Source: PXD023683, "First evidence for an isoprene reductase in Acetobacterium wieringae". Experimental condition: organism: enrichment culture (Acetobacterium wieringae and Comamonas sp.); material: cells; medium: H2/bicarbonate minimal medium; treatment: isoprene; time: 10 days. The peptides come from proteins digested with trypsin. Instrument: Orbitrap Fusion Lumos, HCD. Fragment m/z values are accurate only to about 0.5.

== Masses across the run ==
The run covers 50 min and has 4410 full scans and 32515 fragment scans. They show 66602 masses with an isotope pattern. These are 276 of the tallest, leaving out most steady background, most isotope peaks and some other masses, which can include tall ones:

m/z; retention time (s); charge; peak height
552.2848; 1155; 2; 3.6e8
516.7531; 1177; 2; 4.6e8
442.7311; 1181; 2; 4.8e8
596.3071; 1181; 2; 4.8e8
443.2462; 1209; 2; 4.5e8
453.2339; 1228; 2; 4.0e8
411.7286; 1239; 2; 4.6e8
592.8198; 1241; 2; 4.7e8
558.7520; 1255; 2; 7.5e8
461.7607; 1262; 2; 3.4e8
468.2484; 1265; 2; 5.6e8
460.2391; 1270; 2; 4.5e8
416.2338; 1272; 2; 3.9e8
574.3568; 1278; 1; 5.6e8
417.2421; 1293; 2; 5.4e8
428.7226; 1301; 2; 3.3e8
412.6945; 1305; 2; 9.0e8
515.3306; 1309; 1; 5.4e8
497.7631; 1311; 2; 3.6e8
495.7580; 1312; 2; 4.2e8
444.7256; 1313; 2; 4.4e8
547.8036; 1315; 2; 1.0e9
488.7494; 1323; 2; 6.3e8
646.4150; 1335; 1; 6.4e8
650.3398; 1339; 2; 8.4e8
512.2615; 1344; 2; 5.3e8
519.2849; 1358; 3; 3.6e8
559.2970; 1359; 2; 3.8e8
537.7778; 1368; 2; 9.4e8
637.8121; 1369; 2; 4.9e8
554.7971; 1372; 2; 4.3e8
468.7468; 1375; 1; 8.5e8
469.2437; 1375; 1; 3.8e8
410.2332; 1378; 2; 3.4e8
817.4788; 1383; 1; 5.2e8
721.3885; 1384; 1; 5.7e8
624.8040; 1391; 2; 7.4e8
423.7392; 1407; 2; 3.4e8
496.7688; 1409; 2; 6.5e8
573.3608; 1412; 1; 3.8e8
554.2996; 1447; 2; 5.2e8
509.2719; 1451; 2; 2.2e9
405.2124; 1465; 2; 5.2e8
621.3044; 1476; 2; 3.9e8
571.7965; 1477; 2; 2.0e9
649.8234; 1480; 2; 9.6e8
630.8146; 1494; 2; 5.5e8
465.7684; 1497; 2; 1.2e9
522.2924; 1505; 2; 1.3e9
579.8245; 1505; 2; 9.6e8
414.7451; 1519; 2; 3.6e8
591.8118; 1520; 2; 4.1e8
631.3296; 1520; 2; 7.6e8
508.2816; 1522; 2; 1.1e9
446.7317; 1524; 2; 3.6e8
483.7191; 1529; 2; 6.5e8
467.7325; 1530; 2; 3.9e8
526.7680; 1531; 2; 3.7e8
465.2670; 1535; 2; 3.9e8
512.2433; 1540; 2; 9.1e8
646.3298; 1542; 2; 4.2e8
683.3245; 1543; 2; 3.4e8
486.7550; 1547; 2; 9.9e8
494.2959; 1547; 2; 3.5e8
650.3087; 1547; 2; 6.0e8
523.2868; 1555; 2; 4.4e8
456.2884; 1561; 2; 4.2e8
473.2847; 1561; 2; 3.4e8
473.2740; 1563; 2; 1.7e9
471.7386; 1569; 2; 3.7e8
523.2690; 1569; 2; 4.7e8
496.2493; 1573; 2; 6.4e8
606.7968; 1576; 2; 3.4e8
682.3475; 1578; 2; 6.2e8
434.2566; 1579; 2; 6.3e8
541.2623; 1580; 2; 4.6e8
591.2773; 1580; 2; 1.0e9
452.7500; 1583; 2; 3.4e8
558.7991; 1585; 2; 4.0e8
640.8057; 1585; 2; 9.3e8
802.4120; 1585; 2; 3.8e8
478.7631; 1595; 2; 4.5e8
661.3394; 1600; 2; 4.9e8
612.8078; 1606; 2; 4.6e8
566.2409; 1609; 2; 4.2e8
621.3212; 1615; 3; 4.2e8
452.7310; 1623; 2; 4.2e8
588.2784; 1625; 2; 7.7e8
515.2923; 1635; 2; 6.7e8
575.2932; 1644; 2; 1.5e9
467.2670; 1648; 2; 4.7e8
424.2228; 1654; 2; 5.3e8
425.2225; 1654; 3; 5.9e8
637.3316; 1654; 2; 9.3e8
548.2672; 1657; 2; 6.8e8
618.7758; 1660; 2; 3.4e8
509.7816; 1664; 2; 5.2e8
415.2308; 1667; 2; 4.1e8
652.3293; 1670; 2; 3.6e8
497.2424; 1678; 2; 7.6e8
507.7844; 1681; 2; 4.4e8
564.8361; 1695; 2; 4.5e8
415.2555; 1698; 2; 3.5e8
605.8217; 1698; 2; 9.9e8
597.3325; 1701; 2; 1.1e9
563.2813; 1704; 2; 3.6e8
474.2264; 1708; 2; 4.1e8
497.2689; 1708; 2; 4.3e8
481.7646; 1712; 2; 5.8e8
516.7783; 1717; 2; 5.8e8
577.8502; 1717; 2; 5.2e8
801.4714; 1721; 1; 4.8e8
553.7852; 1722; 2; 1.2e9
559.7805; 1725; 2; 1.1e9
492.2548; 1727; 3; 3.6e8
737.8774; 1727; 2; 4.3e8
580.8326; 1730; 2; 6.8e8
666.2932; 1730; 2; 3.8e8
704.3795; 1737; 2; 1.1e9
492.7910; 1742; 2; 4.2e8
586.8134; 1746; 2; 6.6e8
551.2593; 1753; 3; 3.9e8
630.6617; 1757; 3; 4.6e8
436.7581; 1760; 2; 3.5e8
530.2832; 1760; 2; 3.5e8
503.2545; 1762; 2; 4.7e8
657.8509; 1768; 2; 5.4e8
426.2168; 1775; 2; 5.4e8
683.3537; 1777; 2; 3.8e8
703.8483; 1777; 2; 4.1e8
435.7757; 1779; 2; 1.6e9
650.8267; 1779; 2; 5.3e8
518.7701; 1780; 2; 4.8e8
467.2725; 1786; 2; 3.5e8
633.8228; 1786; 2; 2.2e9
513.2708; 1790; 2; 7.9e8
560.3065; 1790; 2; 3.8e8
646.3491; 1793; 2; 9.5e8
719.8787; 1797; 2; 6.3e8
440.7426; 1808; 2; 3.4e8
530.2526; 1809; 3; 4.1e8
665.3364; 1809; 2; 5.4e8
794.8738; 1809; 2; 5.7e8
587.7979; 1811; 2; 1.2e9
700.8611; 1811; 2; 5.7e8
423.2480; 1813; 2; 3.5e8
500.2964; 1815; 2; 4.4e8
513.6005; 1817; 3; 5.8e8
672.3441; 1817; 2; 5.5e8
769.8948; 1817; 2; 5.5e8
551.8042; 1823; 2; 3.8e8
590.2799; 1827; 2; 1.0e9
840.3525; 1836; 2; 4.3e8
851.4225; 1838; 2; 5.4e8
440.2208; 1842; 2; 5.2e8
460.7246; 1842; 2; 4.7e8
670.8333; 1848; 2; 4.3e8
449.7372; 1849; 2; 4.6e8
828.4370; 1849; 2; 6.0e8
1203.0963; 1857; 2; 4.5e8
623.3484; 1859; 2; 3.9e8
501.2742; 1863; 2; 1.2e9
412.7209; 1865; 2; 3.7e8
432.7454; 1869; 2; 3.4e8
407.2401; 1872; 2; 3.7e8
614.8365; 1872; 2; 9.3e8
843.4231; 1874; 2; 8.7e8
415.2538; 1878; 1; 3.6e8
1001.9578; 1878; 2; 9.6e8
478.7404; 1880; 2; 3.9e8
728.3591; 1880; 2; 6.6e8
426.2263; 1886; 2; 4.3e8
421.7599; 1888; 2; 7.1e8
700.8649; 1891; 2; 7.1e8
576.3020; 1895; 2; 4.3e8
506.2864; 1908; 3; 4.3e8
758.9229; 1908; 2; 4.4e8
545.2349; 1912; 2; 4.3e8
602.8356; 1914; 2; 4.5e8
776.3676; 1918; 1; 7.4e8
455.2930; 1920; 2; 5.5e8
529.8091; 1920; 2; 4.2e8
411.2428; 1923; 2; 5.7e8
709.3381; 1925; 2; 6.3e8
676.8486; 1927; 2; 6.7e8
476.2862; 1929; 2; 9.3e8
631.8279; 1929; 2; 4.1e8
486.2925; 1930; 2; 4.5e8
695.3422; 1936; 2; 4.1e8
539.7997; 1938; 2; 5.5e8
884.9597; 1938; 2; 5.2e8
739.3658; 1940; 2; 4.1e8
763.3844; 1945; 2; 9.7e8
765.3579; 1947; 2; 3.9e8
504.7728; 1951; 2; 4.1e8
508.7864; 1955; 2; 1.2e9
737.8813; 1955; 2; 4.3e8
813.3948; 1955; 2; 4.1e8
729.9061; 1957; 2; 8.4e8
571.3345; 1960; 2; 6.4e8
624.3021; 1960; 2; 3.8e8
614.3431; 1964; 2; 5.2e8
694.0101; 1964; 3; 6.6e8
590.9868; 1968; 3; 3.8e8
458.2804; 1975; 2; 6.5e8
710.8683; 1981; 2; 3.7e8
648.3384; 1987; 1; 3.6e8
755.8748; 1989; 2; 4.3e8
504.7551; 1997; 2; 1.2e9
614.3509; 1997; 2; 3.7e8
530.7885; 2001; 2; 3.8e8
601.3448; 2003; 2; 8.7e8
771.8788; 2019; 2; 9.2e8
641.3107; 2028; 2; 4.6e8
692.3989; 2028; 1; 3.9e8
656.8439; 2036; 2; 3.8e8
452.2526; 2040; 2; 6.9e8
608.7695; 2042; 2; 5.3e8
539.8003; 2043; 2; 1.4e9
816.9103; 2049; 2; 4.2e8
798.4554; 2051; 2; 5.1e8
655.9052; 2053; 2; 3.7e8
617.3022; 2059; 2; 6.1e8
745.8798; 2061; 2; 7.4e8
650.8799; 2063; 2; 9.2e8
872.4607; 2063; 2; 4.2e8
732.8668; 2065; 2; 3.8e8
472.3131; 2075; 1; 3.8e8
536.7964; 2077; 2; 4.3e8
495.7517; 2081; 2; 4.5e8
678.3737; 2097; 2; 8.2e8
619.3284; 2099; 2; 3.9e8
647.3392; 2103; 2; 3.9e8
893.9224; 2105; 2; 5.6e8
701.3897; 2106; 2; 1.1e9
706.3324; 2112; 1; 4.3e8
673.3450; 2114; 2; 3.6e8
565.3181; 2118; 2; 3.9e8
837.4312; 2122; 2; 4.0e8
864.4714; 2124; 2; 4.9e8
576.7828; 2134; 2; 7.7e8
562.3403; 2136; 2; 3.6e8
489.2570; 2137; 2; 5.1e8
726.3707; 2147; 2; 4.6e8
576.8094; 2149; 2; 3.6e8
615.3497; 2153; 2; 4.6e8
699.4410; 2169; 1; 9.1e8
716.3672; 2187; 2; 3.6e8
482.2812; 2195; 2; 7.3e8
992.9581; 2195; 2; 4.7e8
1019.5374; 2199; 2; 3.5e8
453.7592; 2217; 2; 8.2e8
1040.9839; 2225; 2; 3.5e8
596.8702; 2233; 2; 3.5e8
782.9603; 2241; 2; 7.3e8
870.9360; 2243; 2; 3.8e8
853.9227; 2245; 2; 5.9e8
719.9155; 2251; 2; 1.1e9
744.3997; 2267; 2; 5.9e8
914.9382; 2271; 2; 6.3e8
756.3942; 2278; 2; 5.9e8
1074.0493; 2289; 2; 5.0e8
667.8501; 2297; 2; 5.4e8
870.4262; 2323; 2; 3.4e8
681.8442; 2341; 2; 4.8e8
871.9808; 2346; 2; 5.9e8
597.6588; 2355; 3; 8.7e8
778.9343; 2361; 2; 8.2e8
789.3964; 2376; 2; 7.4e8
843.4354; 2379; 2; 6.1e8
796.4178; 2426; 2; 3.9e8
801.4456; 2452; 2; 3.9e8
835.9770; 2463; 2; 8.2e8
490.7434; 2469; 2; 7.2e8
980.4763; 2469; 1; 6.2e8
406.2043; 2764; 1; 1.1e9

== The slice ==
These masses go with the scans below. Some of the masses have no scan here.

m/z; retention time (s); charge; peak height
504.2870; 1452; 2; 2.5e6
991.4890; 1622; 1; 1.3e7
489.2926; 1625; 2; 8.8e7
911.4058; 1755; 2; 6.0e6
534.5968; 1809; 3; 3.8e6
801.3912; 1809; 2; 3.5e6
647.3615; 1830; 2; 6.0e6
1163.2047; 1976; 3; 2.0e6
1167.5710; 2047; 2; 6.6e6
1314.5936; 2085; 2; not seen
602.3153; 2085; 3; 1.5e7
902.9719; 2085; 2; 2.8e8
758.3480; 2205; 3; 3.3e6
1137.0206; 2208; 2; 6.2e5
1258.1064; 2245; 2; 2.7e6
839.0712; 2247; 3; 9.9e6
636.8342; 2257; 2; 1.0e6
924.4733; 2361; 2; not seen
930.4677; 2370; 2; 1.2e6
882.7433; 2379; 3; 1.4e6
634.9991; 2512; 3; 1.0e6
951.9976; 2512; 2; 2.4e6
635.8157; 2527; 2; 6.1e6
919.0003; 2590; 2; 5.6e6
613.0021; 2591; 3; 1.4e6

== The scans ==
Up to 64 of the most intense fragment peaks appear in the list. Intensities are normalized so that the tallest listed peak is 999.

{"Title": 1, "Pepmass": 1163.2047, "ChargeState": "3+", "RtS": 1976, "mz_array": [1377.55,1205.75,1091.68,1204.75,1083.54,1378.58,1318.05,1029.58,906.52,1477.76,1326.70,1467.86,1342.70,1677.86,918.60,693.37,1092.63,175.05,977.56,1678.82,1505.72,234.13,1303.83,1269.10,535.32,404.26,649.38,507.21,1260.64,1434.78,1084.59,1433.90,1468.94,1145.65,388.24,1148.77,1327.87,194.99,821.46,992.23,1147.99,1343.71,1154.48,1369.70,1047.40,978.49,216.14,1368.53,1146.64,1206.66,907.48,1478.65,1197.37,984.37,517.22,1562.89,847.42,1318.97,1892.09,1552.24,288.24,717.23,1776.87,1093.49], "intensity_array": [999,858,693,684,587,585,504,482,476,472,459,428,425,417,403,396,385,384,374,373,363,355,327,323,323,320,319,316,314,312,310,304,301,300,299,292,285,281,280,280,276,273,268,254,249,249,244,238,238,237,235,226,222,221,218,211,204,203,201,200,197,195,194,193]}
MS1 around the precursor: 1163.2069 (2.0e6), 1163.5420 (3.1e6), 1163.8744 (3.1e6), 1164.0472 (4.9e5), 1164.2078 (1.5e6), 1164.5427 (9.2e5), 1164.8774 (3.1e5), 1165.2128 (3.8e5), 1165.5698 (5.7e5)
Best match: NTDGFSLTDQNGQQYQSHYVINAGGVSSDAVSK
Assignment confidence: confident
Peak annotations: 216.14 b2 | 234.13 y2 | 388.24 b4 | 404.26 y4 | 517.22 b5-H2O | 535.32 b5 | 693.37 y7 | 906.52 y10 | 907.48 y10 M+1 | 918.60 y26 3+ | 977.56 y11 | 978.49 y11 M+1 | 1047.40 y30-H2O 3+ or y20-NH3 2+ | 1091.68 y12 | 1092.63 y12 M+1 | 1147.99 y22 2+ | 1204.75 y13 | 1269.10 y24 2+ | 1303.83 y14 | 1326.70 y25 2+ | 1368.53 y26-H2O 2+ or y26-NH3 2+ | 1377.55 y26 2+ | 1433.90 y27 2+

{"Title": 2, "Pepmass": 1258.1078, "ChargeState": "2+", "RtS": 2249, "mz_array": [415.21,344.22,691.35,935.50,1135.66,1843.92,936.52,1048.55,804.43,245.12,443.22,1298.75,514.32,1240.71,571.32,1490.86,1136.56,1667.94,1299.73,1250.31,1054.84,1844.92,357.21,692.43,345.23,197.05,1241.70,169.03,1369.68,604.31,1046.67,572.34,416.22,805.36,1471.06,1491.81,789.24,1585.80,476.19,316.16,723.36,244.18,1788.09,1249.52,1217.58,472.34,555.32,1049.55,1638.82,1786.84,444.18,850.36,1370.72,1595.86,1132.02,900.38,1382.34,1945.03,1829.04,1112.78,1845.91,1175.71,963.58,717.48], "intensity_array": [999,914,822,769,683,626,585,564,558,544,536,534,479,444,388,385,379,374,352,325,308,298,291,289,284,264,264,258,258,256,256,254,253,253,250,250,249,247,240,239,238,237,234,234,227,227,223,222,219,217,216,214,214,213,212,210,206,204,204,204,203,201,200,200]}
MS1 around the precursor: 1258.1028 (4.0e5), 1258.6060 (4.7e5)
Best match: VPFVAGTGSNDTAYSIMLSQEAEK
Assignment confidence: confident
Peak annotations: 169.03 a2 | 197.05 b2 | 316.16 a3 | 344.22 b3 | 443.22 b4 | 444.18 b4 M+1 | 476.19 y4 | 514.32 b5 | 571.32 b6 | 604.31 y5 | 691.35 y6 | 692.43 y6 M+1 | 804.43 y7 | 805.36 y7 M+1 | 850.36 y15 2+ | 935.50 y8 | 936.52 y8 M+1 | 1048.55 y9 | 1049.55 y9 M+1 | 1135.66 y10 | 1136.56 y10 M+1 | 1217.58 b13 | 1298.75 y11 | 1299.73 y11 M+1 | 1369.68 y12 | 1370.72 y12 M+1 | 1585.80 y14 | 1786.84 y16 | 1843.92 y17 | 1844.92 y17 M+1 | 1945.03 y18

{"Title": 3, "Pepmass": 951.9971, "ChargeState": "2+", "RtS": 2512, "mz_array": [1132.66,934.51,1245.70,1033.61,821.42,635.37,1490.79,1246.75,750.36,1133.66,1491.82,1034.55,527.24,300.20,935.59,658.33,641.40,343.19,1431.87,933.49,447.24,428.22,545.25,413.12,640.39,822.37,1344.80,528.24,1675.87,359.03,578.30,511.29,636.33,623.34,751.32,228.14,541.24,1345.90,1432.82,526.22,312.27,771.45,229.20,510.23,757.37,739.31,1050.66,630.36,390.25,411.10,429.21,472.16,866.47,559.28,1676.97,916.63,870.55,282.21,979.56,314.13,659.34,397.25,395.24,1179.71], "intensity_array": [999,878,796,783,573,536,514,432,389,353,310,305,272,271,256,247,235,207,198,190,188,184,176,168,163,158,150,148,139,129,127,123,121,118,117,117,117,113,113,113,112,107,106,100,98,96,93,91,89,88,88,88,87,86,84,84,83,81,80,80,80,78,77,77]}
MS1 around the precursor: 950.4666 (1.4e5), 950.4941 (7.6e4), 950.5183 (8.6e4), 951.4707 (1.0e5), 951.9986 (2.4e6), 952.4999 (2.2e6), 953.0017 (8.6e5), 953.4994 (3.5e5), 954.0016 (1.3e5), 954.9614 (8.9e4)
Best match: INDESVIVVLADGMGSGVK
Assignment confidence: confident
Peak annotations: 228.14 b2 | 343.19 b3 | 390.25 y4 | 447.24 y5 | 472.16 b4 | 541.24 b5-H2O | 559.28 b5 | 578.30 y6 | 623.34 y13 2+ | 630.36 a6 | 635.37 y7 | 636.33 y7 M+1 | 640.39 b6-H2O | 641.40 b6-NH3 | 658.33 b6 | 659.34 b6 M+1 | 750.36 y8 | 751.32 y8 M+1 | 771.45 b7 | 821.42 y9 | 822.37 y9 M+1 | 870.55 b8 | 934.51 y10 | 935.59 y10 M+1 | 1033.61 y11 | 1034.55 y11 M+1 | 1132.66 y12 | 1133.66 y12 M+1 | 1245.70 y13 | 1246.75 y13 M+1 | 1344.80 y14 | 1345.90 y14 M+1 | 1431.87 y15 | 1432.82 y15 M+1 | 1675.87 y17 | 1676.97 y17 M+1

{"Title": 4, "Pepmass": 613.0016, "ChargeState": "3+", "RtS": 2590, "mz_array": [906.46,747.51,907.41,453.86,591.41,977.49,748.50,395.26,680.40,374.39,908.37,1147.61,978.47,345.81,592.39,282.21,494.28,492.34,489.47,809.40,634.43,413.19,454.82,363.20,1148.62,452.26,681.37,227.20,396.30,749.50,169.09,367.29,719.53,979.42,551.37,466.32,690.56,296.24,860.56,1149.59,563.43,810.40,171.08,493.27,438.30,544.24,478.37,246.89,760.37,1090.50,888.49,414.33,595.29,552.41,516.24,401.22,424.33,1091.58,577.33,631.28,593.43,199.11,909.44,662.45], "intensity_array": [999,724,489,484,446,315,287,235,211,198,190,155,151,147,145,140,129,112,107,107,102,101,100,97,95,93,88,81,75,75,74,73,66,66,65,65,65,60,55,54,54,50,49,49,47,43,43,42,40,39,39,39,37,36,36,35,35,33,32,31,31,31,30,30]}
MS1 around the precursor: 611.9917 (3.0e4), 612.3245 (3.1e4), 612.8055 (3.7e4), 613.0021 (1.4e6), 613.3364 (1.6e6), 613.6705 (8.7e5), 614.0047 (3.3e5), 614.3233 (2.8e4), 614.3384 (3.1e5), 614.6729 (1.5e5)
Best match: PALLPVVGIAPEWMSEK
Assignment confidence: confident
Peak annotations: 169.09 b2 | 282.21 b3 | 345.81 b7 2+ | 363.20 y3 | 367.29 a4 | 374.39 b8 2+ | 395.26 b4 | 396.30 b4 M+1 | 453.86 y7 2+ | 466.32 b10 2+ | 489.47 y8 2+ | 492.34 b5 | 493.27 b5 M+1 | 494.28 y4 | 563.43 a6 | 591.41 b6 | 592.39 b6 M+1 | 680.40 y5 | 681.37 y5 M+1 | 690.56 b7 | 747.51 b8 | 748.50 b8 M+1 | 809.40 y6 | 810.40 y6 M+1 | 860.56 b9 | 888.49 y7-H2O | 906.46 y7 | 907.41 y7 M+1 | 977.49 y8 | 978.47 y8 M+1 | 1090.50 y9 | 1091.58 y9 M+1 | 1147.61 y10 | 1148.62 y10 M+1

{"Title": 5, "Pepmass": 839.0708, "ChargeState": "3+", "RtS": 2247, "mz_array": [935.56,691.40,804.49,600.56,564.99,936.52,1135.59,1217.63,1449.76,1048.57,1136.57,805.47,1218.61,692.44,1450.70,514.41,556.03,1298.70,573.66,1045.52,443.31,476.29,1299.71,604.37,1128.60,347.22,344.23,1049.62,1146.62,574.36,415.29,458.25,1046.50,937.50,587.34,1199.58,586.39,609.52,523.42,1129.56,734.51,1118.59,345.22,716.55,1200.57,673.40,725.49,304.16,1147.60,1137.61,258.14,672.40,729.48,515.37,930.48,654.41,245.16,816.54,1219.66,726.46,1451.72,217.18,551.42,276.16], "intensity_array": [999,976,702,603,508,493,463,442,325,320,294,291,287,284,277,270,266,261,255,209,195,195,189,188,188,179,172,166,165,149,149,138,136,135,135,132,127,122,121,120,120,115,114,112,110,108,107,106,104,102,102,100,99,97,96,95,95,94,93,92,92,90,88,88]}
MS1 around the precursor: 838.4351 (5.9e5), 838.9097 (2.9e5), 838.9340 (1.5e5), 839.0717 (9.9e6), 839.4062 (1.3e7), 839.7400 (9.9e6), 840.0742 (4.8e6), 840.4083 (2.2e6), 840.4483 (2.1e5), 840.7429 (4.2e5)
The same neutral mass as scan 2, at another charge and at about the same time. The peaks in common include that scan's y4, y5, y6, y7, y8, y9, y10 and y11.
Best match: VPFVAGTGSNDTAYSIMLSQEAEK
Assignment confidence: probable
Peak annotations: 276.16 y2 | 344.23 b3 | 347.22 y3 | 415.29 a4 | 443.31 b4 | 458.25 y4-H2O | 476.29 y4 | 514.41 b5 | 515.37 b5 M+1 | 564.99 b12-H2O 2+ | 586.39 y5-H2O | 587.34 y5-NH3 | 600.56 b13-H2O 2+ | 604.37 y5 | 609.52 b13 2+ | 654.41 b7-H2O | 672.40 b7 | 673.40 y6-H2O | 691.40 y6 | 692.44 y6 M+1 | 725.49 b15-H2O 2+ | 729.48 b8 | 734.51 b15 2+ | 804.49 y7 | 805.47 y7 M+1 | 816.54 b9 | 930.48 b10 | 935.56 y8 | 936.52 y8 M+1 | 1045.52 b11 | 1046.50 b11 M+1 | 1048.57 y9 | 1049.62 y9 M+1 | 1128.60 b12-H2O | 1129.56 b12-H2O M+1 | 1135.59 y10 | 1136.57 y10 M+1 | 1146.62 b12 | 1147.60 b12 M+1 | 1199.58 b13-H2O or y23-H2O 2+ | 1217.63 b13 | 1218.61 b13 M+1 | 1298.70 y11 | 1299.71 y11 M+1 | 1449.76 b15-H2O | 1450.70 b15-H2O M+1

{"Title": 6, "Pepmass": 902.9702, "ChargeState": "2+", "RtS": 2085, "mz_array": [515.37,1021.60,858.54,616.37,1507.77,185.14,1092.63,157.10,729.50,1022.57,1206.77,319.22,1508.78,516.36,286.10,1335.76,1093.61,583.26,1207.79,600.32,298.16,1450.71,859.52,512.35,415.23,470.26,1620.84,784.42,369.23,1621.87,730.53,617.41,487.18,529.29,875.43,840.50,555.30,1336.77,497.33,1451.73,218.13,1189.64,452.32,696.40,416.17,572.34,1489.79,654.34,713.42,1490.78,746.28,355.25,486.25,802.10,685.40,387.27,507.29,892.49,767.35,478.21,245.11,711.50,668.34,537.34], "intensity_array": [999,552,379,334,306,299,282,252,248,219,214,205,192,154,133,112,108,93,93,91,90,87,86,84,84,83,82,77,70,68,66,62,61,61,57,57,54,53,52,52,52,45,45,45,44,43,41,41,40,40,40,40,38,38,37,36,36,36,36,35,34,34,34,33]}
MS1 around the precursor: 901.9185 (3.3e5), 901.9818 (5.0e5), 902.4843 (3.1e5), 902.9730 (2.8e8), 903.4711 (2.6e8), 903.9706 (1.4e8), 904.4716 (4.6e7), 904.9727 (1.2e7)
Best match: AILGDENAYELTPVTAK
Assignment confidence: confident
Peak annotations: 157.10 a2 | 185.14 b2 | 218.13 y2 | 298.16 b3 | 319.22 y3 | 355.25 b4 | 452.32 b5-H2O | 470.26 b5 | 497.33 y5-H2O | 515.37 y5 | 516.36 y5 M+1 | 616.37 y6 | 617.41 y6 M+1 | 668.34 y12 2+ | 685.40 a7 | 696.40 b7-NH3 | 711.50 y7-H2O | 713.42 b7 | 729.50 y7 | 730.53 y7 M+1 | 767.35 b8-NH3 | 784.42 b8 | 840.50 y8-H2O | 858.54 y8 | 859.52 y8 M+1 | 1021.60 y9 | 1022.57 y9 M+1 | 1092.63 y10 | 1093.61 y10 M+1 | 1206.77 y11 | 1207.79 y11 M+1 | 1335.76 y12 | 1336.77 y12 M+1 | 1450.71 y13 | 1451.73 y13 M+1 | 1489.79 y14-H2O | 1507.77 y14 | 1508.78 y14 M+1 | 1620.84 y15 | 1621.87 y15 M+1

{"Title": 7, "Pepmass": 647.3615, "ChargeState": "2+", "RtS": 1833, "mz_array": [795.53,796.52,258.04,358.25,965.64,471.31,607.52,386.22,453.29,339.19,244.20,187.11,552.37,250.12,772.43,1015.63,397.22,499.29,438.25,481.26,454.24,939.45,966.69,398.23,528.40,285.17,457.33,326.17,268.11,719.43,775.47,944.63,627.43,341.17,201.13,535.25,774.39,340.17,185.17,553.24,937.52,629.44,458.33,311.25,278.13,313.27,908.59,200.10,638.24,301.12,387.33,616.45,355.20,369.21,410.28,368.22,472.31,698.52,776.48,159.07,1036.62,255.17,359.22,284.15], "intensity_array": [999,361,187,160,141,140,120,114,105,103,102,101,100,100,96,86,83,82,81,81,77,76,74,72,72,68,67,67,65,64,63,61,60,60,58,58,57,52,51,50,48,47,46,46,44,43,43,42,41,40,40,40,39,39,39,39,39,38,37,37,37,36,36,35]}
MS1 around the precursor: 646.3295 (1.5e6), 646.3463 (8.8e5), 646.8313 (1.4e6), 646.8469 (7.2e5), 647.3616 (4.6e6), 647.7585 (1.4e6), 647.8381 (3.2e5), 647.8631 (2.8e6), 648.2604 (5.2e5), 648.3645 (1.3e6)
Best match: GEAAGIPAVAVNPK
Assignment confidence: confident
Peak annotations: 159.07 a2 | 187.11 b2 | 244.20 y2 | 258.04 b3 | 301.12 a4 | 311.25 b4-H2O | 341.17 y3-NH3 | 358.25 y3 | 359.22 y3 M+1 | 368.22 b5-H2O | 386.22 b5 | 387.33 b5 M+1 | 457.33 y4 | 471.31 a6 | 481.26 b6-H2O | 499.29 b6 | 528.40 y5 | 627.43 y6 | 698.52 y7 | 795.53 y8 | 796.52 y8 M+1 | 965.64 y10 | 966.69 y10 M+1 | 1036.62 y11

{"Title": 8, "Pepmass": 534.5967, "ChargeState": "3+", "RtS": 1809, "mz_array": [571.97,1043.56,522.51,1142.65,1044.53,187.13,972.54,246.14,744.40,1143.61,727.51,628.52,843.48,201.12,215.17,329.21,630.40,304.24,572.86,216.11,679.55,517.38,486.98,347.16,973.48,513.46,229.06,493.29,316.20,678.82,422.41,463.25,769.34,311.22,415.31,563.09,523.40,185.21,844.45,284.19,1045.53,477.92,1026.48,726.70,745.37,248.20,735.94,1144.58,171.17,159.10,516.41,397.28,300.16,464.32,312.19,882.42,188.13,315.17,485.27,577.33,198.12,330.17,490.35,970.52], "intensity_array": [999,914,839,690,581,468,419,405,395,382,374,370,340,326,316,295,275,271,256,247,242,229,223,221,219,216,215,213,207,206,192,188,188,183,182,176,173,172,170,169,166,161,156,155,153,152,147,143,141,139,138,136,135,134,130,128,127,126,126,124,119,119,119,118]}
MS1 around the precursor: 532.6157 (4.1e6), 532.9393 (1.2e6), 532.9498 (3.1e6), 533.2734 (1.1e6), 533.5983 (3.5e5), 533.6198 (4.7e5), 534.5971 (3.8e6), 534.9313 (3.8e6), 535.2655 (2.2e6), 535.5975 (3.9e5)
Best match: MNTIVAEVNHNMTK
Assignment confidence: confident
Peak annotations: 246.14 b2 | 248.20 y2 | 329.21 b3-H2O | 347.16 b3 | 422.41 y7 2+ | 477.92 b9-H2O 2+ or y8-H2O 2+ | 486.98 y8 2+ or b9 2+ | 493.29 y4 | 513.46 y9-H2O 2+ | 522.51 y9 2+ | 571.97 y10 2+ | 628.52 y11 2+ | 630.40 y5 or b6 | 678.82 y12 2+ | 735.94 y13 2+ | 744.40 y6 | 745.37 y6 M+1 | 843.48 y7 | 844.45 y7 M+1 | 972.54 y8 or b9 | 1026.48 y9-NH3 | 1043.56 y9 | 1044.53 y9 M+1 | 1142.65 y10 | 1143.61 y10 M+1

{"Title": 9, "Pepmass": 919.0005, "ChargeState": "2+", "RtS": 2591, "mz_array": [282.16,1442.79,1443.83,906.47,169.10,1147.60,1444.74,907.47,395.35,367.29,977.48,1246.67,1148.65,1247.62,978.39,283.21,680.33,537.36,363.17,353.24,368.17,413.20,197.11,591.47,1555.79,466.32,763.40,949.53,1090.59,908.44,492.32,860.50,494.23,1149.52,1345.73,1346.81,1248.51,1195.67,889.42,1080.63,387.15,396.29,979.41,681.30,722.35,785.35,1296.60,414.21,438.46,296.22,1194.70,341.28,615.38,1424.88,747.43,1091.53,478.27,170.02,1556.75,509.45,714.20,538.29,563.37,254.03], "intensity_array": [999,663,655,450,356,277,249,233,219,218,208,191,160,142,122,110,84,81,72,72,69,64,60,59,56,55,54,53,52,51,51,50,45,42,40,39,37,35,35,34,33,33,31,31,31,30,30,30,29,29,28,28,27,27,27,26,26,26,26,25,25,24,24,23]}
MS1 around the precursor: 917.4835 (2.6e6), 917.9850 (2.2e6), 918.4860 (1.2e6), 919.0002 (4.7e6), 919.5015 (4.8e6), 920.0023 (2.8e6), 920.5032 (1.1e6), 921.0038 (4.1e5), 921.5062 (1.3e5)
The same neutral mass as scan 4, in a different charge state and at about the same time. Recurring here: scan 4's b9, y3, y4, y5, y7, y8, y9 and y10.
Best match: PALLPVVGIAPEWMSEK
Assignment confidence: confident
Peak annotations: 169.10 b2 | 282.16 b3 | 363.17 y3 | 367.29 a4 | 395.35 b4 | 396.29 b4 M+1 | 492.32 b5 | 494.23 y4 | 563.37 a6 | 591.47 b6 | 680.33 y5 | 681.30 y5 M+1 | 747.43 b8 | 860.50 b9 | 889.42 y7-NH3 | 906.47 y7 | 907.47 y7 M+1 | 977.48 y8 | 978.39 y8 M+1 | 1090.59 y9 | 1091.53 y9 M+1 | 1147.60 y10 | 1148.65 y10 M+1 | 1246.67 y11 | 1247.62 y11 M+1 | 1345.73 y12 | 1346.81 y12 M+1 | 1424.88 y13-H2O | 1442.79 y13 | 1443.83 y13 M+1 | 1555.79 y14 | 1556.75 y14 M+1

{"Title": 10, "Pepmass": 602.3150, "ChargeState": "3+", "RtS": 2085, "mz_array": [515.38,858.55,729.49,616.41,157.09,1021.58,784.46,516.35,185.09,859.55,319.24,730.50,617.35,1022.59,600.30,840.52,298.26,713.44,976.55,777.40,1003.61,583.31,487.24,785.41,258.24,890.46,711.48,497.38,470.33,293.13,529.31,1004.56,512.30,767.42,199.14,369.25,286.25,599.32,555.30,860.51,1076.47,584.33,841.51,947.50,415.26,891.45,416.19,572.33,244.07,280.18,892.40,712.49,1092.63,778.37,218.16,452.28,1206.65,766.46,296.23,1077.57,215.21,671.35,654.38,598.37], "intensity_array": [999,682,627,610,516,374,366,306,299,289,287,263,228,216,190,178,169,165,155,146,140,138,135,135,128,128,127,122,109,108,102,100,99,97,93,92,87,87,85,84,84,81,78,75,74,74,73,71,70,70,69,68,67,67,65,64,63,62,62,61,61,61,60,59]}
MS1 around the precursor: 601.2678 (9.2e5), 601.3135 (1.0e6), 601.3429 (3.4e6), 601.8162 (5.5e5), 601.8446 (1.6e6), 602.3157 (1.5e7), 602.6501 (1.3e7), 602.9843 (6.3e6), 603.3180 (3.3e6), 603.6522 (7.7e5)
Same neutral mass as scan 6, at another charge and at about the same time. The peaks in common include that scan's y3, y5, y6, y7, y8, y9, y10 and y11.
Best match: AILGDENAYELTPVTAK
Assignment confidence: confident
Peak annotations: 157.09 a2 | 185.09 b2 | 218.16 y2 | 258.24 y5 2+ | 280.18 b3-H2O | 298.26 b3 | 319.24 y3 | 452.28 b5-H2O | 470.33 b5 | 497.38 y5-H2O | 515.38 y5 | 516.35 y5 M+1 | 598.37 y6-H2O | 599.32 b6 | 616.41 y6 | 617.35 y6 M+1 | 711.48 y7-H2O | 713.44 b7 | 729.49 y7 | 730.50 y7 M+1 | 766.46 b8-H2O | 767.42 b8-NH3 | 784.46 b8 | 785.41 b8 M+1 | 840.52 y8-H2O | 858.55 y8 | 859.55 y8 M+1 | 947.50 b9 | 1003.61 y9-H2O | 1004.56 y9-H2O M+1 | 1021.58 y9 | 1022.59 y9 M+1 | 1076.47 b10 | 1077.57 b10 M+1 | 1092.63 y10 | 1206.65 y11

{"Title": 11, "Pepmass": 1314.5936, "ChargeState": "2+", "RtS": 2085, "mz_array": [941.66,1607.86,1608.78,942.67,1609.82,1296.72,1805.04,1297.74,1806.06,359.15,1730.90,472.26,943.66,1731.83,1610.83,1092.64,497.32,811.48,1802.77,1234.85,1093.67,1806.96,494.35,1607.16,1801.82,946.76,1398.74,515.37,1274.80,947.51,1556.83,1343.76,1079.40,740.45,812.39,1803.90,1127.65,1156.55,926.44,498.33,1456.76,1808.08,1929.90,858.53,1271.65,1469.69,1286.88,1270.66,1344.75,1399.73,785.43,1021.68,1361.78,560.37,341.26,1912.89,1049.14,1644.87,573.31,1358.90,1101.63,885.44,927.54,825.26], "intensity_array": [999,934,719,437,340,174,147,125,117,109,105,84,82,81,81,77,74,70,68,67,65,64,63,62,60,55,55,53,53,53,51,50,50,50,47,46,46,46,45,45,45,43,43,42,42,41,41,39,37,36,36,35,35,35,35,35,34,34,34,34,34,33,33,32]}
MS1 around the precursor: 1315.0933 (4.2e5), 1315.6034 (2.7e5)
Best match: TQEIINQASSSANQTEDAMDAFTR
Assignment confidence: probable
Peak annotations: 341.26 b3-H2O | 359.15 b3 | 472.26 b4 | 494.35 y4 | 740.45 y6 | 811.48 y7 | 812.39 y7 M+1 | 926.44 y8 | 927.54 y8 M+1 | 1156.55 y10 | 1398.74 y12 | 1399.73 y12 M+1 | 1469.69 y13 | 1730.90 y16 | 1731.83 y16 M+1 | 1801.82 y17 | 1802.77 y17 M+1 | 1912.89 y18-NH3 | 1929.90 y18

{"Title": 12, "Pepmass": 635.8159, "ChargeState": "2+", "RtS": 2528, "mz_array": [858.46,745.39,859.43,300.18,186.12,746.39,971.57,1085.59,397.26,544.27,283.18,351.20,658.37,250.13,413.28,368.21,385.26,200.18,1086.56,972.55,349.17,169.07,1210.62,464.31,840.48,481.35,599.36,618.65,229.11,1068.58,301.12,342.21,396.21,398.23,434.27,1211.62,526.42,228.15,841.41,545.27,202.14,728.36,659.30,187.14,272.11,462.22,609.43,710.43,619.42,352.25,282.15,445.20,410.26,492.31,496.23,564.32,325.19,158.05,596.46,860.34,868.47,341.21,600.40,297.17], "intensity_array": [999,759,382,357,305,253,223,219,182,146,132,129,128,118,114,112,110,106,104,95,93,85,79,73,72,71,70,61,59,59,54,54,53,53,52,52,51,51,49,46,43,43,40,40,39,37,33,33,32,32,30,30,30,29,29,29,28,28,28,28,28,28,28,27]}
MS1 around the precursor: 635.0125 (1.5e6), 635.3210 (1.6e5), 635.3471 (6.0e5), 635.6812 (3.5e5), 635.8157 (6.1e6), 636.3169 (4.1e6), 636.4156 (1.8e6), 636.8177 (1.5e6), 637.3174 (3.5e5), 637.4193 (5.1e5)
Best match: ANNLLSNFFCK
Assignment confidence: confident
Peak annotations: 158.05 a2 | 169.07 b2-NH3 | 186.12 b2 | 250.13 y2 | 272.11 a3 | 282.15 b3-H2O | 283.18 b3-NH3 | 300.18 b3 | 385.26 a4 | 396.21 b4-NH3 | 397.26 y3 | 398.23 y3 M+1 | 413.28 b4 | 526.42 b5 | 544.27 y4 | 545.27 y4 M+1 | 596.46 b6-NH3 | 658.37 y5 | 659.30 y5 M+1 | 710.43 b7-NH3 | 728.36 y6-NH3 | 745.39 y6 | 746.39 y6 M+1 | 840.48 y7-H2O | 858.46 y7 | 859.43 y7 M+1 | 971.57 y8 | 972.55 y8 M+1 | 1068.58 y9-NH3 | 1085.59 y9 | 1086.56 y9 M+1

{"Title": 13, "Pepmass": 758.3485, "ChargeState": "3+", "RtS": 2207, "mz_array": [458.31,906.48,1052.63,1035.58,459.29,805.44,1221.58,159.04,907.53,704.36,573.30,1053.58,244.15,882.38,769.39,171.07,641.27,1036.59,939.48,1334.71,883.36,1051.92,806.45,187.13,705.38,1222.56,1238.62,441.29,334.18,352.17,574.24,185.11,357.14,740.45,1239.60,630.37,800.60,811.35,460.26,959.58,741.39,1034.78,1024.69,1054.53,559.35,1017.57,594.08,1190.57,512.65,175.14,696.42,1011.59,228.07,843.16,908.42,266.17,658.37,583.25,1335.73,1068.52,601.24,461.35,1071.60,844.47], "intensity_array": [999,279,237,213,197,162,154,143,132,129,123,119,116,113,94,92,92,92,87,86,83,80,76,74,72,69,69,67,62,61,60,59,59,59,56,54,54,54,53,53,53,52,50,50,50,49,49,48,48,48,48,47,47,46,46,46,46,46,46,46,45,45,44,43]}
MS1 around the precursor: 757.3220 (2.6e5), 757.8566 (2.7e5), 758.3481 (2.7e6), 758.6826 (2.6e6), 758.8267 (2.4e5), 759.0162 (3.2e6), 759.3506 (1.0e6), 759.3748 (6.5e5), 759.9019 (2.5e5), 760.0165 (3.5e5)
Best match: GLGEMDAHQLWETTMDPSVR
Assignment confidence: confident
Peak annotations: 159.04 immonium W | 171.07 b2 | 175.14 y1 | 228.07 b3 | 357.14 b4 | 441.29 y4-NH3 | 458.31 y4 | 459.29 y4 M+1 | 573.30 y5 | 574.24 y5 M+1 | 704.36 y6 | 705.38 y6 M+1 | 800.60 y13 2+ | 805.44 y7 | 806.45 y7 M+1 | 811.35 b8 | 906.48 y8 | 907.53 y8 M+1 | 939.48 b9 | 1017.57 y9-H2O | 1035.58 y9 | 1036.59 y9 M+1 | 1051.92 y18 2+ | 1221.58 y10 | 1222.56 y10 M+1 | 1238.62 b11 | 1239.60 b11 M+1 | 1334.71 y11 | 1335.73 y11 M+1

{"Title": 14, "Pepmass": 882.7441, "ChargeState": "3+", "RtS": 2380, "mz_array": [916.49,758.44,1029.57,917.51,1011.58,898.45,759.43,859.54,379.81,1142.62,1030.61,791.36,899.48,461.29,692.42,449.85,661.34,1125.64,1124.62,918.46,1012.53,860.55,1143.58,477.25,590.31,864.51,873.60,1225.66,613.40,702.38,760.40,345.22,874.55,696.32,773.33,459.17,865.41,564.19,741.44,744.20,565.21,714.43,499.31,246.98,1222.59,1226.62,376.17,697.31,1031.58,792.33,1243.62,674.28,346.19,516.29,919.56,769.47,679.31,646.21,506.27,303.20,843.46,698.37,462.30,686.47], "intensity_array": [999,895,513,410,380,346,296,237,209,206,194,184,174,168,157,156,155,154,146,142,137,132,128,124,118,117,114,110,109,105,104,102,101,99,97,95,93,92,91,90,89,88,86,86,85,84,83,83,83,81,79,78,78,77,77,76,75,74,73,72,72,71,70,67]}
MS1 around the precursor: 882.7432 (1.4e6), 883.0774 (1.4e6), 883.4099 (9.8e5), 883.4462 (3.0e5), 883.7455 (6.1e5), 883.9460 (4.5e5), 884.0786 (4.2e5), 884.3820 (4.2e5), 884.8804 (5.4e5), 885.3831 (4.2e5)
Best match: MDETSQVYGMNFTLLGTPAEGTAGR
Assignment confidence: confident
Peak annotations: 246.98 b2 | 303.20 y3 | 376.17 b3 | 379.81 y8 2+ | 459.17 b4-H2O | 461.29 y5 | 462.30 y5 M+1 | 477.25 b4 | 564.19 b5 | 590.31 y6 | 613.40 y13-H2O 2+ | 661.34 y7 | 674.28 b6-H2O | 692.42 b6 | 702.38 b12 2+ | 741.44 y8-NH3 | 758.44 y8 | 759.43 y8 M+1 | 773.33 b7-H2O | 791.36 b7 | 792.33 b7 M+1 | 859.54 y9 | 860.55 y9 M+1 | 898.45 y10-H2O | 916.49 y10 | 917.51 y10 M+1 | 1011.58 b9 or y11-H2O | 1029.57 y11 | 1030.61 y11 M+1 | 1124.62 y12-H2O or b10-H2O | 1125.64 y12-NH3 | 1142.62 y12 | 1143.58 y12 M+1 | 1225.66 y13-H2O | 1226.62 y13-H2O M+1 | 1243.62 y13

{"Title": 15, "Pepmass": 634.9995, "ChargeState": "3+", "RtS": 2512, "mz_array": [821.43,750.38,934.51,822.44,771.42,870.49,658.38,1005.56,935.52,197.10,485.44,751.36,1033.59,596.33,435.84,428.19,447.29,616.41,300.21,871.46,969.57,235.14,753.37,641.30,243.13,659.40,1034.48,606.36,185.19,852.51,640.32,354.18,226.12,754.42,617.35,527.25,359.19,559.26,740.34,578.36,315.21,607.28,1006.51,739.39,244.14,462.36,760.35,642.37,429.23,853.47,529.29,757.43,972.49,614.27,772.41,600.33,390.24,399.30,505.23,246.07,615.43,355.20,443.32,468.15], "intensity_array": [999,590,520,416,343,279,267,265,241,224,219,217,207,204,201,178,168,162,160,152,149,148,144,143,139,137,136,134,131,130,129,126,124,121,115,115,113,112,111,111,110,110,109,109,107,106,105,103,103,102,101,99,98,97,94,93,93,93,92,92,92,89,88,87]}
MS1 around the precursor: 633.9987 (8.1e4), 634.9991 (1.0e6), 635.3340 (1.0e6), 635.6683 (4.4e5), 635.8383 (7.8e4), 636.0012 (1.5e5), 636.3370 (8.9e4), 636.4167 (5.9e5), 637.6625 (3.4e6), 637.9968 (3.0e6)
Same neutral mass as scan 3, at another charge and at about the same time. Shared peaks include that scan's b8, y4, y5, y6, y8, y9, y10 and y11.
Best match: INDESVIVVLADGMGSGVK
Assignment confidence: confident
Peak annotations: 246.07 y2 | 315.21 a3 | 390.24 y4 | 447.29 y5 | 485.44 b9 2+ | 559.26 b5 | 578.36 y6 | 640.32 b6-H2O | 641.30 b6-NH3 | 658.38 b6 | 659.40 b6 M+1 | 750.38 y8 | 751.36 y8 M+1 | 753.37 b7-H2O | 757.43 b15 2+ | 771.42 b7 | 772.41 b7 M+1 | 821.43 y9 | 822.44 y9 M+1 | 852.51 b8-H2O | 870.49 b8 | 871.46 b8 M+1 | 934.51 y10 | 935.52 y10 M+1 | 969.57 b9 | 1033.59 y11 | 1034.48 y11 M+1

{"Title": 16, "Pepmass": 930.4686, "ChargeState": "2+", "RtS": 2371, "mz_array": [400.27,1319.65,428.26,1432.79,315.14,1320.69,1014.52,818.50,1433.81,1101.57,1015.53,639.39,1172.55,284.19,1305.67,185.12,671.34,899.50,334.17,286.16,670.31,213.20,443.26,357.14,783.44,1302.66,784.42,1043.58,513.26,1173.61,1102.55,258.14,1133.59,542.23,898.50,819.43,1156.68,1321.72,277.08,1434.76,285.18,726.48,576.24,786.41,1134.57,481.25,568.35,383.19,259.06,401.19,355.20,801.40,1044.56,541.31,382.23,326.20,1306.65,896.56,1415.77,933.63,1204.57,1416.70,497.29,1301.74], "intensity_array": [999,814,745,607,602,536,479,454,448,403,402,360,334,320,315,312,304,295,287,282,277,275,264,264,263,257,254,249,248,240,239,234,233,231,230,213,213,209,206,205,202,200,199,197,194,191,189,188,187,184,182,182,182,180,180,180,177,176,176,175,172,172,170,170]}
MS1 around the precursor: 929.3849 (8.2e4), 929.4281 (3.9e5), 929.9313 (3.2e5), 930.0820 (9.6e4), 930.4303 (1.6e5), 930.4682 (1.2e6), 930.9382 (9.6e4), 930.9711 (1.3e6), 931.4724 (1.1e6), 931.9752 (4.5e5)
Best match: AADGIIFASPVHFSGISGN
Assignment confidence: confident
Peak annotations: 258.14 b3 | 277.08 y3 | 315.14 b4 | 400.27 a5 | 428.26 b5 | 513.26 a6 | 541.31 b6 | 670.31 b7-H2O | 801.40 y8-NH3 | 818.50 y8 | 819.43 y8 M+1 | 899.50 y9-H2O | 1014.52 y10 | 1101.57 y11 | 1102.55 y11 M+1 | 1172.55 y12 | 1173.61 y12 M+1 | 1302.66 y13-NH3 | 1319.65 y13 | 1320.69 y13 M+1 | 1432.79 y14 | 1433.81 y14 M+1

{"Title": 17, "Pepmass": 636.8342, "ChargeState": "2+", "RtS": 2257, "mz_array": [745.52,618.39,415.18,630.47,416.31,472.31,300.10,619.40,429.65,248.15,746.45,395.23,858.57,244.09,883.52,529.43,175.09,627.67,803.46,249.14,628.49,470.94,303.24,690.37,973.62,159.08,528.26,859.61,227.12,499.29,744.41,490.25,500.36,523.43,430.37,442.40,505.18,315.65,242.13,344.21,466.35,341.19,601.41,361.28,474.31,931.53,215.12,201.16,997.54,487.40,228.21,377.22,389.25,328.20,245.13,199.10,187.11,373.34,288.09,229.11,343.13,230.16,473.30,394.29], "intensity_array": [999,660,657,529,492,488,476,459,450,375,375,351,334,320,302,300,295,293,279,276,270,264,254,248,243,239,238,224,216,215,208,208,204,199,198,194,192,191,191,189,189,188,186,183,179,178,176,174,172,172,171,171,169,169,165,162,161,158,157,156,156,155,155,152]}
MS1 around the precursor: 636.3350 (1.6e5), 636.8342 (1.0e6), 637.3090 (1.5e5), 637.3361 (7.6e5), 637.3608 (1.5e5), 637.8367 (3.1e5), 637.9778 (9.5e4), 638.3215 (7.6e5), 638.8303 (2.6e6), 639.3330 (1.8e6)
Best match: (pyro)-QGMDLDTILKR
Assignment confidence: confident
Peak annotations: 175.09 y1 | 300.10 b3 | 303.24 y2 | 373.34 y6 2+ | 415.18 b4 | 487.40 y8 2+ | 528.26 b5 | 529.43 y4 | 630.47 y5 | 744.41 b7 | 745.52 y6 | 746.45 y6 M+1 | 858.57 y7 | 859.61 y7 M+1 | 973.62 y8

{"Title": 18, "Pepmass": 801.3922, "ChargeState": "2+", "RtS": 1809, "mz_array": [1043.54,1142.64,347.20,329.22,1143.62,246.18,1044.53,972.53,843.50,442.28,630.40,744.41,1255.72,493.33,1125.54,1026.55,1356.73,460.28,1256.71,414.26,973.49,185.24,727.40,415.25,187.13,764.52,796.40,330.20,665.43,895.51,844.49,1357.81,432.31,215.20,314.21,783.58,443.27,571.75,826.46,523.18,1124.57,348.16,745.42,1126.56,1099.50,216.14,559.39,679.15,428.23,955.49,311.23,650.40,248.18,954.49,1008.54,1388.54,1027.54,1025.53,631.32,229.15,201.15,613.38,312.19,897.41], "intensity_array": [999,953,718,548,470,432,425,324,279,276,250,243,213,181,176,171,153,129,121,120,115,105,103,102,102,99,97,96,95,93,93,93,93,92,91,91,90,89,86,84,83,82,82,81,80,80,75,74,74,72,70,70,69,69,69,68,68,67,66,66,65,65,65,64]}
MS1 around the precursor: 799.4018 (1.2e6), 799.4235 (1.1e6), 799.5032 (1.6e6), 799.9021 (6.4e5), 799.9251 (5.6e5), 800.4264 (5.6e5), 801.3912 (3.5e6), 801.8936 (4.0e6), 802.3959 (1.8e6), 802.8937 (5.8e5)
The same neutral mass as scan 8, in a different charge state and at about the same time. Shared peaks include that scan's b3, y2, y4, y6, y7, y9, y10 and y12 2+.
Best match: MNTIVAEVNHNMTK
Assignment confidence: confident
Peak annotations: 229.15 b2-NH3 | 246.18 b2 | 248.18 y2 | 329.22 b3-H2O | 347.20 b3 | 432.31 a4 | 442.28 b4-H2O | 460.28 b4 | 493.33 y4 | 559.39 b5 | 630.40 y5 or b6 | 679.15 y12 2+ | 727.40 y6-NH3 | 744.41 y6 | 745.42 y6 M+1 | 826.46 y7-NH3 | 843.50 y7 | 844.49 y7 M+1 | 972.53 y8 | 973.49 y8 M+1 | 1025.53 y9-H2O | 1026.55 y9-NH3 | 1027.54 y9-NH3 M+1 | 1043.54 y9 | 1044.53 y9 M+1 | 1124.57 y10-H2O | 1125.54 y10-NH3 | 1126.56 y10-NH3 M+1 | 1142.64 y10 | 1143.62 y10 M+1 | 1255.72 y11 | 1256.71 y11 M+1 | 1356.73 y12 | 1357.81 y12 M+1

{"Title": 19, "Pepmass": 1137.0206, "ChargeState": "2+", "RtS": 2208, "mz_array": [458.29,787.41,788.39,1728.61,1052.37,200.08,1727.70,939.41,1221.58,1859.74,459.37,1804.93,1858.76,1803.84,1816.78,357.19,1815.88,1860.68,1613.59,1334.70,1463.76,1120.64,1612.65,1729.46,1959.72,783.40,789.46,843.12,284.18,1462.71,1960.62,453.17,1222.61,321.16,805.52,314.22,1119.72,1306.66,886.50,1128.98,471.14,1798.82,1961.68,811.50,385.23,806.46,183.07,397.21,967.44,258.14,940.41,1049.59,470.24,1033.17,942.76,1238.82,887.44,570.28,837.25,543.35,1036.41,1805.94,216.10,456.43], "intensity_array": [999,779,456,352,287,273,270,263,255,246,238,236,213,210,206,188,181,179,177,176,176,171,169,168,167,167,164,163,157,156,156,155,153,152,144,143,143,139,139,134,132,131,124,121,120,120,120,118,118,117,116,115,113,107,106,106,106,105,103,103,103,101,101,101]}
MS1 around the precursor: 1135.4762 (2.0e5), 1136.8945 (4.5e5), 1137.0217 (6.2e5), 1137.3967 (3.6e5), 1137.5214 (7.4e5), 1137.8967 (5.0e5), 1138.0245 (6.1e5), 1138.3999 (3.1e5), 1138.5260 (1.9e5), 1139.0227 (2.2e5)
The same neutral mass as scan 13, at another charge and at about the same time. Recurring here: that scan's b4, b8, b9, y4, y7, y10 and y11.
Best match: GLGEMDAHQLWETTMDPSVR
Assignment confidence: probable
Peak annotations: 200.08 a3 | 357.19 b4 | 458.29 y4 | 459.37 y4 M+1 | 470.24 b5-H2O | 783.40 a8 | 787.41 y7-H2O | 788.39 y7-H2O M+1 | 805.52 y7 | 811.50 b8 | 939.41 b9 | 940.41 b9 M+1 | 1052.37 b10 or y18 2+ | 1221.58 y10 | 1222.61 y10 M+1 | 1334.70 y11 | 1462.71 y12 | 1463.76 y12 M+1 | 1798.82 b16-NH3 | 1815.88 b16 | 1816.78 b16 M+1

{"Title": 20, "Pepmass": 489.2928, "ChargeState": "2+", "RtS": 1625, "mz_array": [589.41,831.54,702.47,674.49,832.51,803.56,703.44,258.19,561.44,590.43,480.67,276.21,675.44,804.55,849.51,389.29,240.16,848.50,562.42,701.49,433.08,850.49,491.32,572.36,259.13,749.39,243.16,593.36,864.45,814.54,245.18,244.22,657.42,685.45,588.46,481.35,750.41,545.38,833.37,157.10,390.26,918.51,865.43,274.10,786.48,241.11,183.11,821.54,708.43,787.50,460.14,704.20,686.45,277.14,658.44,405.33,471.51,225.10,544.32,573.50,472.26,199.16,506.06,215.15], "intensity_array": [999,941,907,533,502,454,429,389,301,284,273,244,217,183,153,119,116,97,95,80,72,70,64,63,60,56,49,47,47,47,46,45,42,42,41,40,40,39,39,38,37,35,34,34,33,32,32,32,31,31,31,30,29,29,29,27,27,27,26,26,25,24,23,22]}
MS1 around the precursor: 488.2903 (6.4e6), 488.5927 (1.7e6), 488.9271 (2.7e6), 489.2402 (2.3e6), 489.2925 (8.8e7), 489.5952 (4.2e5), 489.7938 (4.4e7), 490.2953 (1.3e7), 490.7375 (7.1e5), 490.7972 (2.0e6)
Best match: EKFLAITR
Assignment confidence: likely
Competing matches: KEFLAITR (unlikely)
Peak annotations, assuming the first: 157.10 y1-H2O | 240.16 b2-H2O | 258.19 b2 | 276.21 y2 | 389.29 y3 | 390.26 y3 M+1 | 405.33 b3 | 572.36 b5-NH3 | 589.41 b5 | 590.43 b5 M+1 | 685.45 b6-NH3 | 702.47 b6 | 703.44 b6 M+1 | 786.48 b7-NH3 | 803.56 b7 | 804.55 b7 M+1 | 831.54 y7-NH3 | 832.51 y7-NH3 M+1 | 848.50 y7

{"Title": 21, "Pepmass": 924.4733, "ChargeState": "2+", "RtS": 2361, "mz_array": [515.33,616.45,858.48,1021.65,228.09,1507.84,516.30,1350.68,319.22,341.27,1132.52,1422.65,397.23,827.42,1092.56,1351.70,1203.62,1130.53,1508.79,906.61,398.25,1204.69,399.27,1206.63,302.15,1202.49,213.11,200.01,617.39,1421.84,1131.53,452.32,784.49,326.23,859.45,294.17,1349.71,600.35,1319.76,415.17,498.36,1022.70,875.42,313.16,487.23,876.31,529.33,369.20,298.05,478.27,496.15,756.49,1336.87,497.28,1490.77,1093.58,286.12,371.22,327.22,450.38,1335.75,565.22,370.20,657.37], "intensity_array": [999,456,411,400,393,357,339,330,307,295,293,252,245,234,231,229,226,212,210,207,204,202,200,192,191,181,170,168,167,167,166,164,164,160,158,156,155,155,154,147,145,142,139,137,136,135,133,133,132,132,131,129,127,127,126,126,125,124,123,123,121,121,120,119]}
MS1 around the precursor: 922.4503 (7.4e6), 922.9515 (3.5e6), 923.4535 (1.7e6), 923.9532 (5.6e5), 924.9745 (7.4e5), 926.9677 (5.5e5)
Compared with scan 6, this peptide measures about 43.01 Da heavier. The peaks in common include scan 6's y5, y6, y8, y9, y10, y11, y12 and y14. Moved by the same mass: scan 6's b2 to 228.09, b3 to 341.27, b4 to 398.25, b7 to 756.49, b8 to 827.42.
Best match: (carb)-AILGDENAYELTPVTAK
Assignment confidence: probable
Peak annotations: 228.09 b2 | 302.15 y3-NH3 | 313.16 a3 | 319.22 y3 | 341.27 b3 | 398.25 b4 | 498.36 y5-NH3 | 515.33 y5 | 516.30 y5 M+1 | 616.45 y6 | 617.39 y6 M+1 | 756.49 b7 | 827.42 b8 | 858.48 y8 | 859.45 y8 M+1 | 1021.65 y9 | 1022.70 y9 M+1 | 1092.56 y10 | 1093.58 y10 M+1 | 1206.63 y11 | 1335.75 y12 | 1336.87 y12 M+1 | 1507.84 y14 | 1508.79 y14 M+1

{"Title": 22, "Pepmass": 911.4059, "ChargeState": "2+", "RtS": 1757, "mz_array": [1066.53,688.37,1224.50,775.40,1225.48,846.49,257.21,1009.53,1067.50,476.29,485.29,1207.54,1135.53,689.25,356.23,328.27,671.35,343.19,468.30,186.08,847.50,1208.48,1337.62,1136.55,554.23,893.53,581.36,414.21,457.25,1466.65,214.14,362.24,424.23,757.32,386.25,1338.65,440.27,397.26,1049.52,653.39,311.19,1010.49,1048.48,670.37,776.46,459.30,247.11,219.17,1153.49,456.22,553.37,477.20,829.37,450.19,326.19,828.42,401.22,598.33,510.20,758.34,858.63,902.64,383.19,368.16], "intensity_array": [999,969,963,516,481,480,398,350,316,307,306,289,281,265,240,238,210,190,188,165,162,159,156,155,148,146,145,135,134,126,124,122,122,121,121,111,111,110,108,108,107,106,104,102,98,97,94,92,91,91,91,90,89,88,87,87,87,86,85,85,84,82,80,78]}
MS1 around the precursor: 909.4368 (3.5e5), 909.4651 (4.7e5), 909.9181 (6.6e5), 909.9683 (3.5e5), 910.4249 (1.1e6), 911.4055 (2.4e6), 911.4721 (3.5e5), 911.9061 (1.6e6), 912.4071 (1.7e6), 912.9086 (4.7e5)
Best match: LLEEISFYASDYEQD
Assignment confidence: likely
Peak annotations: 328.27 a3 | 356.23 b3 | 457.25 a4 | 485.29 b4 | 554.23 y4 | 598.33 b5 | 902.64 precursor-H2O 2+ | 1048.48 b9-H2O | 1066.53 b9 | 1067.50 b9 M+1 | 1135.53 b10-H2O | 1136.55 b10-H2O M+1 | 1153.49 b10 | 1224.50 y10 | 1225.48 y10 M+1 | 1337.62 y11 | 1338.65 y11 M+1 | 1466.65 y12

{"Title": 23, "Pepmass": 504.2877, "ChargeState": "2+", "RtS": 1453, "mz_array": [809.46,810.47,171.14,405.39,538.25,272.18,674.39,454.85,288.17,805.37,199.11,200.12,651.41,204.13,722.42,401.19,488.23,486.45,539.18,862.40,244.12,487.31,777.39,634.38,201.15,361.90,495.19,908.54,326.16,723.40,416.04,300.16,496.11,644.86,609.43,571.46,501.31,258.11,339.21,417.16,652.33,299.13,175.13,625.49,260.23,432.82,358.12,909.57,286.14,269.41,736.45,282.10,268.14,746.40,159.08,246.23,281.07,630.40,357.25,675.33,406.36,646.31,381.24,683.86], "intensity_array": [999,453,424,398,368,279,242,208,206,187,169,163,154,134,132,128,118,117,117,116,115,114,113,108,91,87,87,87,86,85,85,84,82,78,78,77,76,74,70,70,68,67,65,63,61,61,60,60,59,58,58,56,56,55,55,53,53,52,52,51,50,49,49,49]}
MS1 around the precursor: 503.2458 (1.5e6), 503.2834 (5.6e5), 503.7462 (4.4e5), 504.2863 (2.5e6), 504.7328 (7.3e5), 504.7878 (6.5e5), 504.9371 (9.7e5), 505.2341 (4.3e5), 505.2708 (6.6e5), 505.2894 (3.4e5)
Best match: VVSALHEPR
Assignment confidence: probable
Peak annotations: 171.14 a2 | 175.13 y1 | 199.11 b2 | 258.11 a3 | 268.14 b3-H2O | 272.18 y2 | 286.14 b3 | 326.16 y5 2+ | 339.21 b4-H2O | 357.25 b4 | 361.90 y6 2+ | 401.19 y3 | 405.39 y7 2+ | 454.85 y8 2+ | 495.19 precursor-H2O 2+ | 538.25 y4 | 539.18 y4 M+1 | 634.38 y5-NH3 | 651.41 y5 | 652.33 y5 M+1 | 722.42 y6 | 736.45 b7 | 809.46 y7 | 810.47 y7 M+1 | 908.54 y8 | 909.57 y8 M+1

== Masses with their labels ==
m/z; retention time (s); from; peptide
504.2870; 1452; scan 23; VVSALHEPR
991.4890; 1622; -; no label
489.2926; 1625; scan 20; EKFLAITR (uncertain)
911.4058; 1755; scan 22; LLEEISFYASDYEQD (uncertain)
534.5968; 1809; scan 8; MNTIVAEVNHNMTK
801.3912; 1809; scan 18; MNTIVAEVNHNMTK
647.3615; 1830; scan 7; GEAAGIPAVAVNPK
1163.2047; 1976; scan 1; NTDGFSLTDQNGQQYQSHYVINAGGVSSDAVSK
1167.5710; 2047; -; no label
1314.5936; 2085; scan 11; TQEIINQASSSANQTEDAMDAFTR
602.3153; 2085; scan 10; AILGDENAYELTPVTAK
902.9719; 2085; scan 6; AILGDENAYELTPVTAK
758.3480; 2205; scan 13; GLGEMDAHQLWETTMDPSVR
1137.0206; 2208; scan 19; GLGEMDAHQLWETTMDPSVR
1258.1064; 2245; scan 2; VPFVAGTGSNDTAYSIMLSQEAEK
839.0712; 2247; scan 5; VPFVAGTGSNDTAYSIMLSQEAEK
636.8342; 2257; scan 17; (pyro)-QGMDLDTILKR
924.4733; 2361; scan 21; (carb)-AILGDENAYELTPVTAK
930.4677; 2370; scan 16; AADGIIFASPVHFSGISGN
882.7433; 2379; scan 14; MDETSQVYGMNFTLLGTPAEGTAGR
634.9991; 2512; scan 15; INDESVIVVLADGMGSGVK
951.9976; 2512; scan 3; INDESVIVVLADGMGSGVK
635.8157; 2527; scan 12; ANNLLSNFFCK
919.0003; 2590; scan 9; PALLPVVGIAPEWMSEK
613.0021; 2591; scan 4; PALLPVVGIAPEWMSEK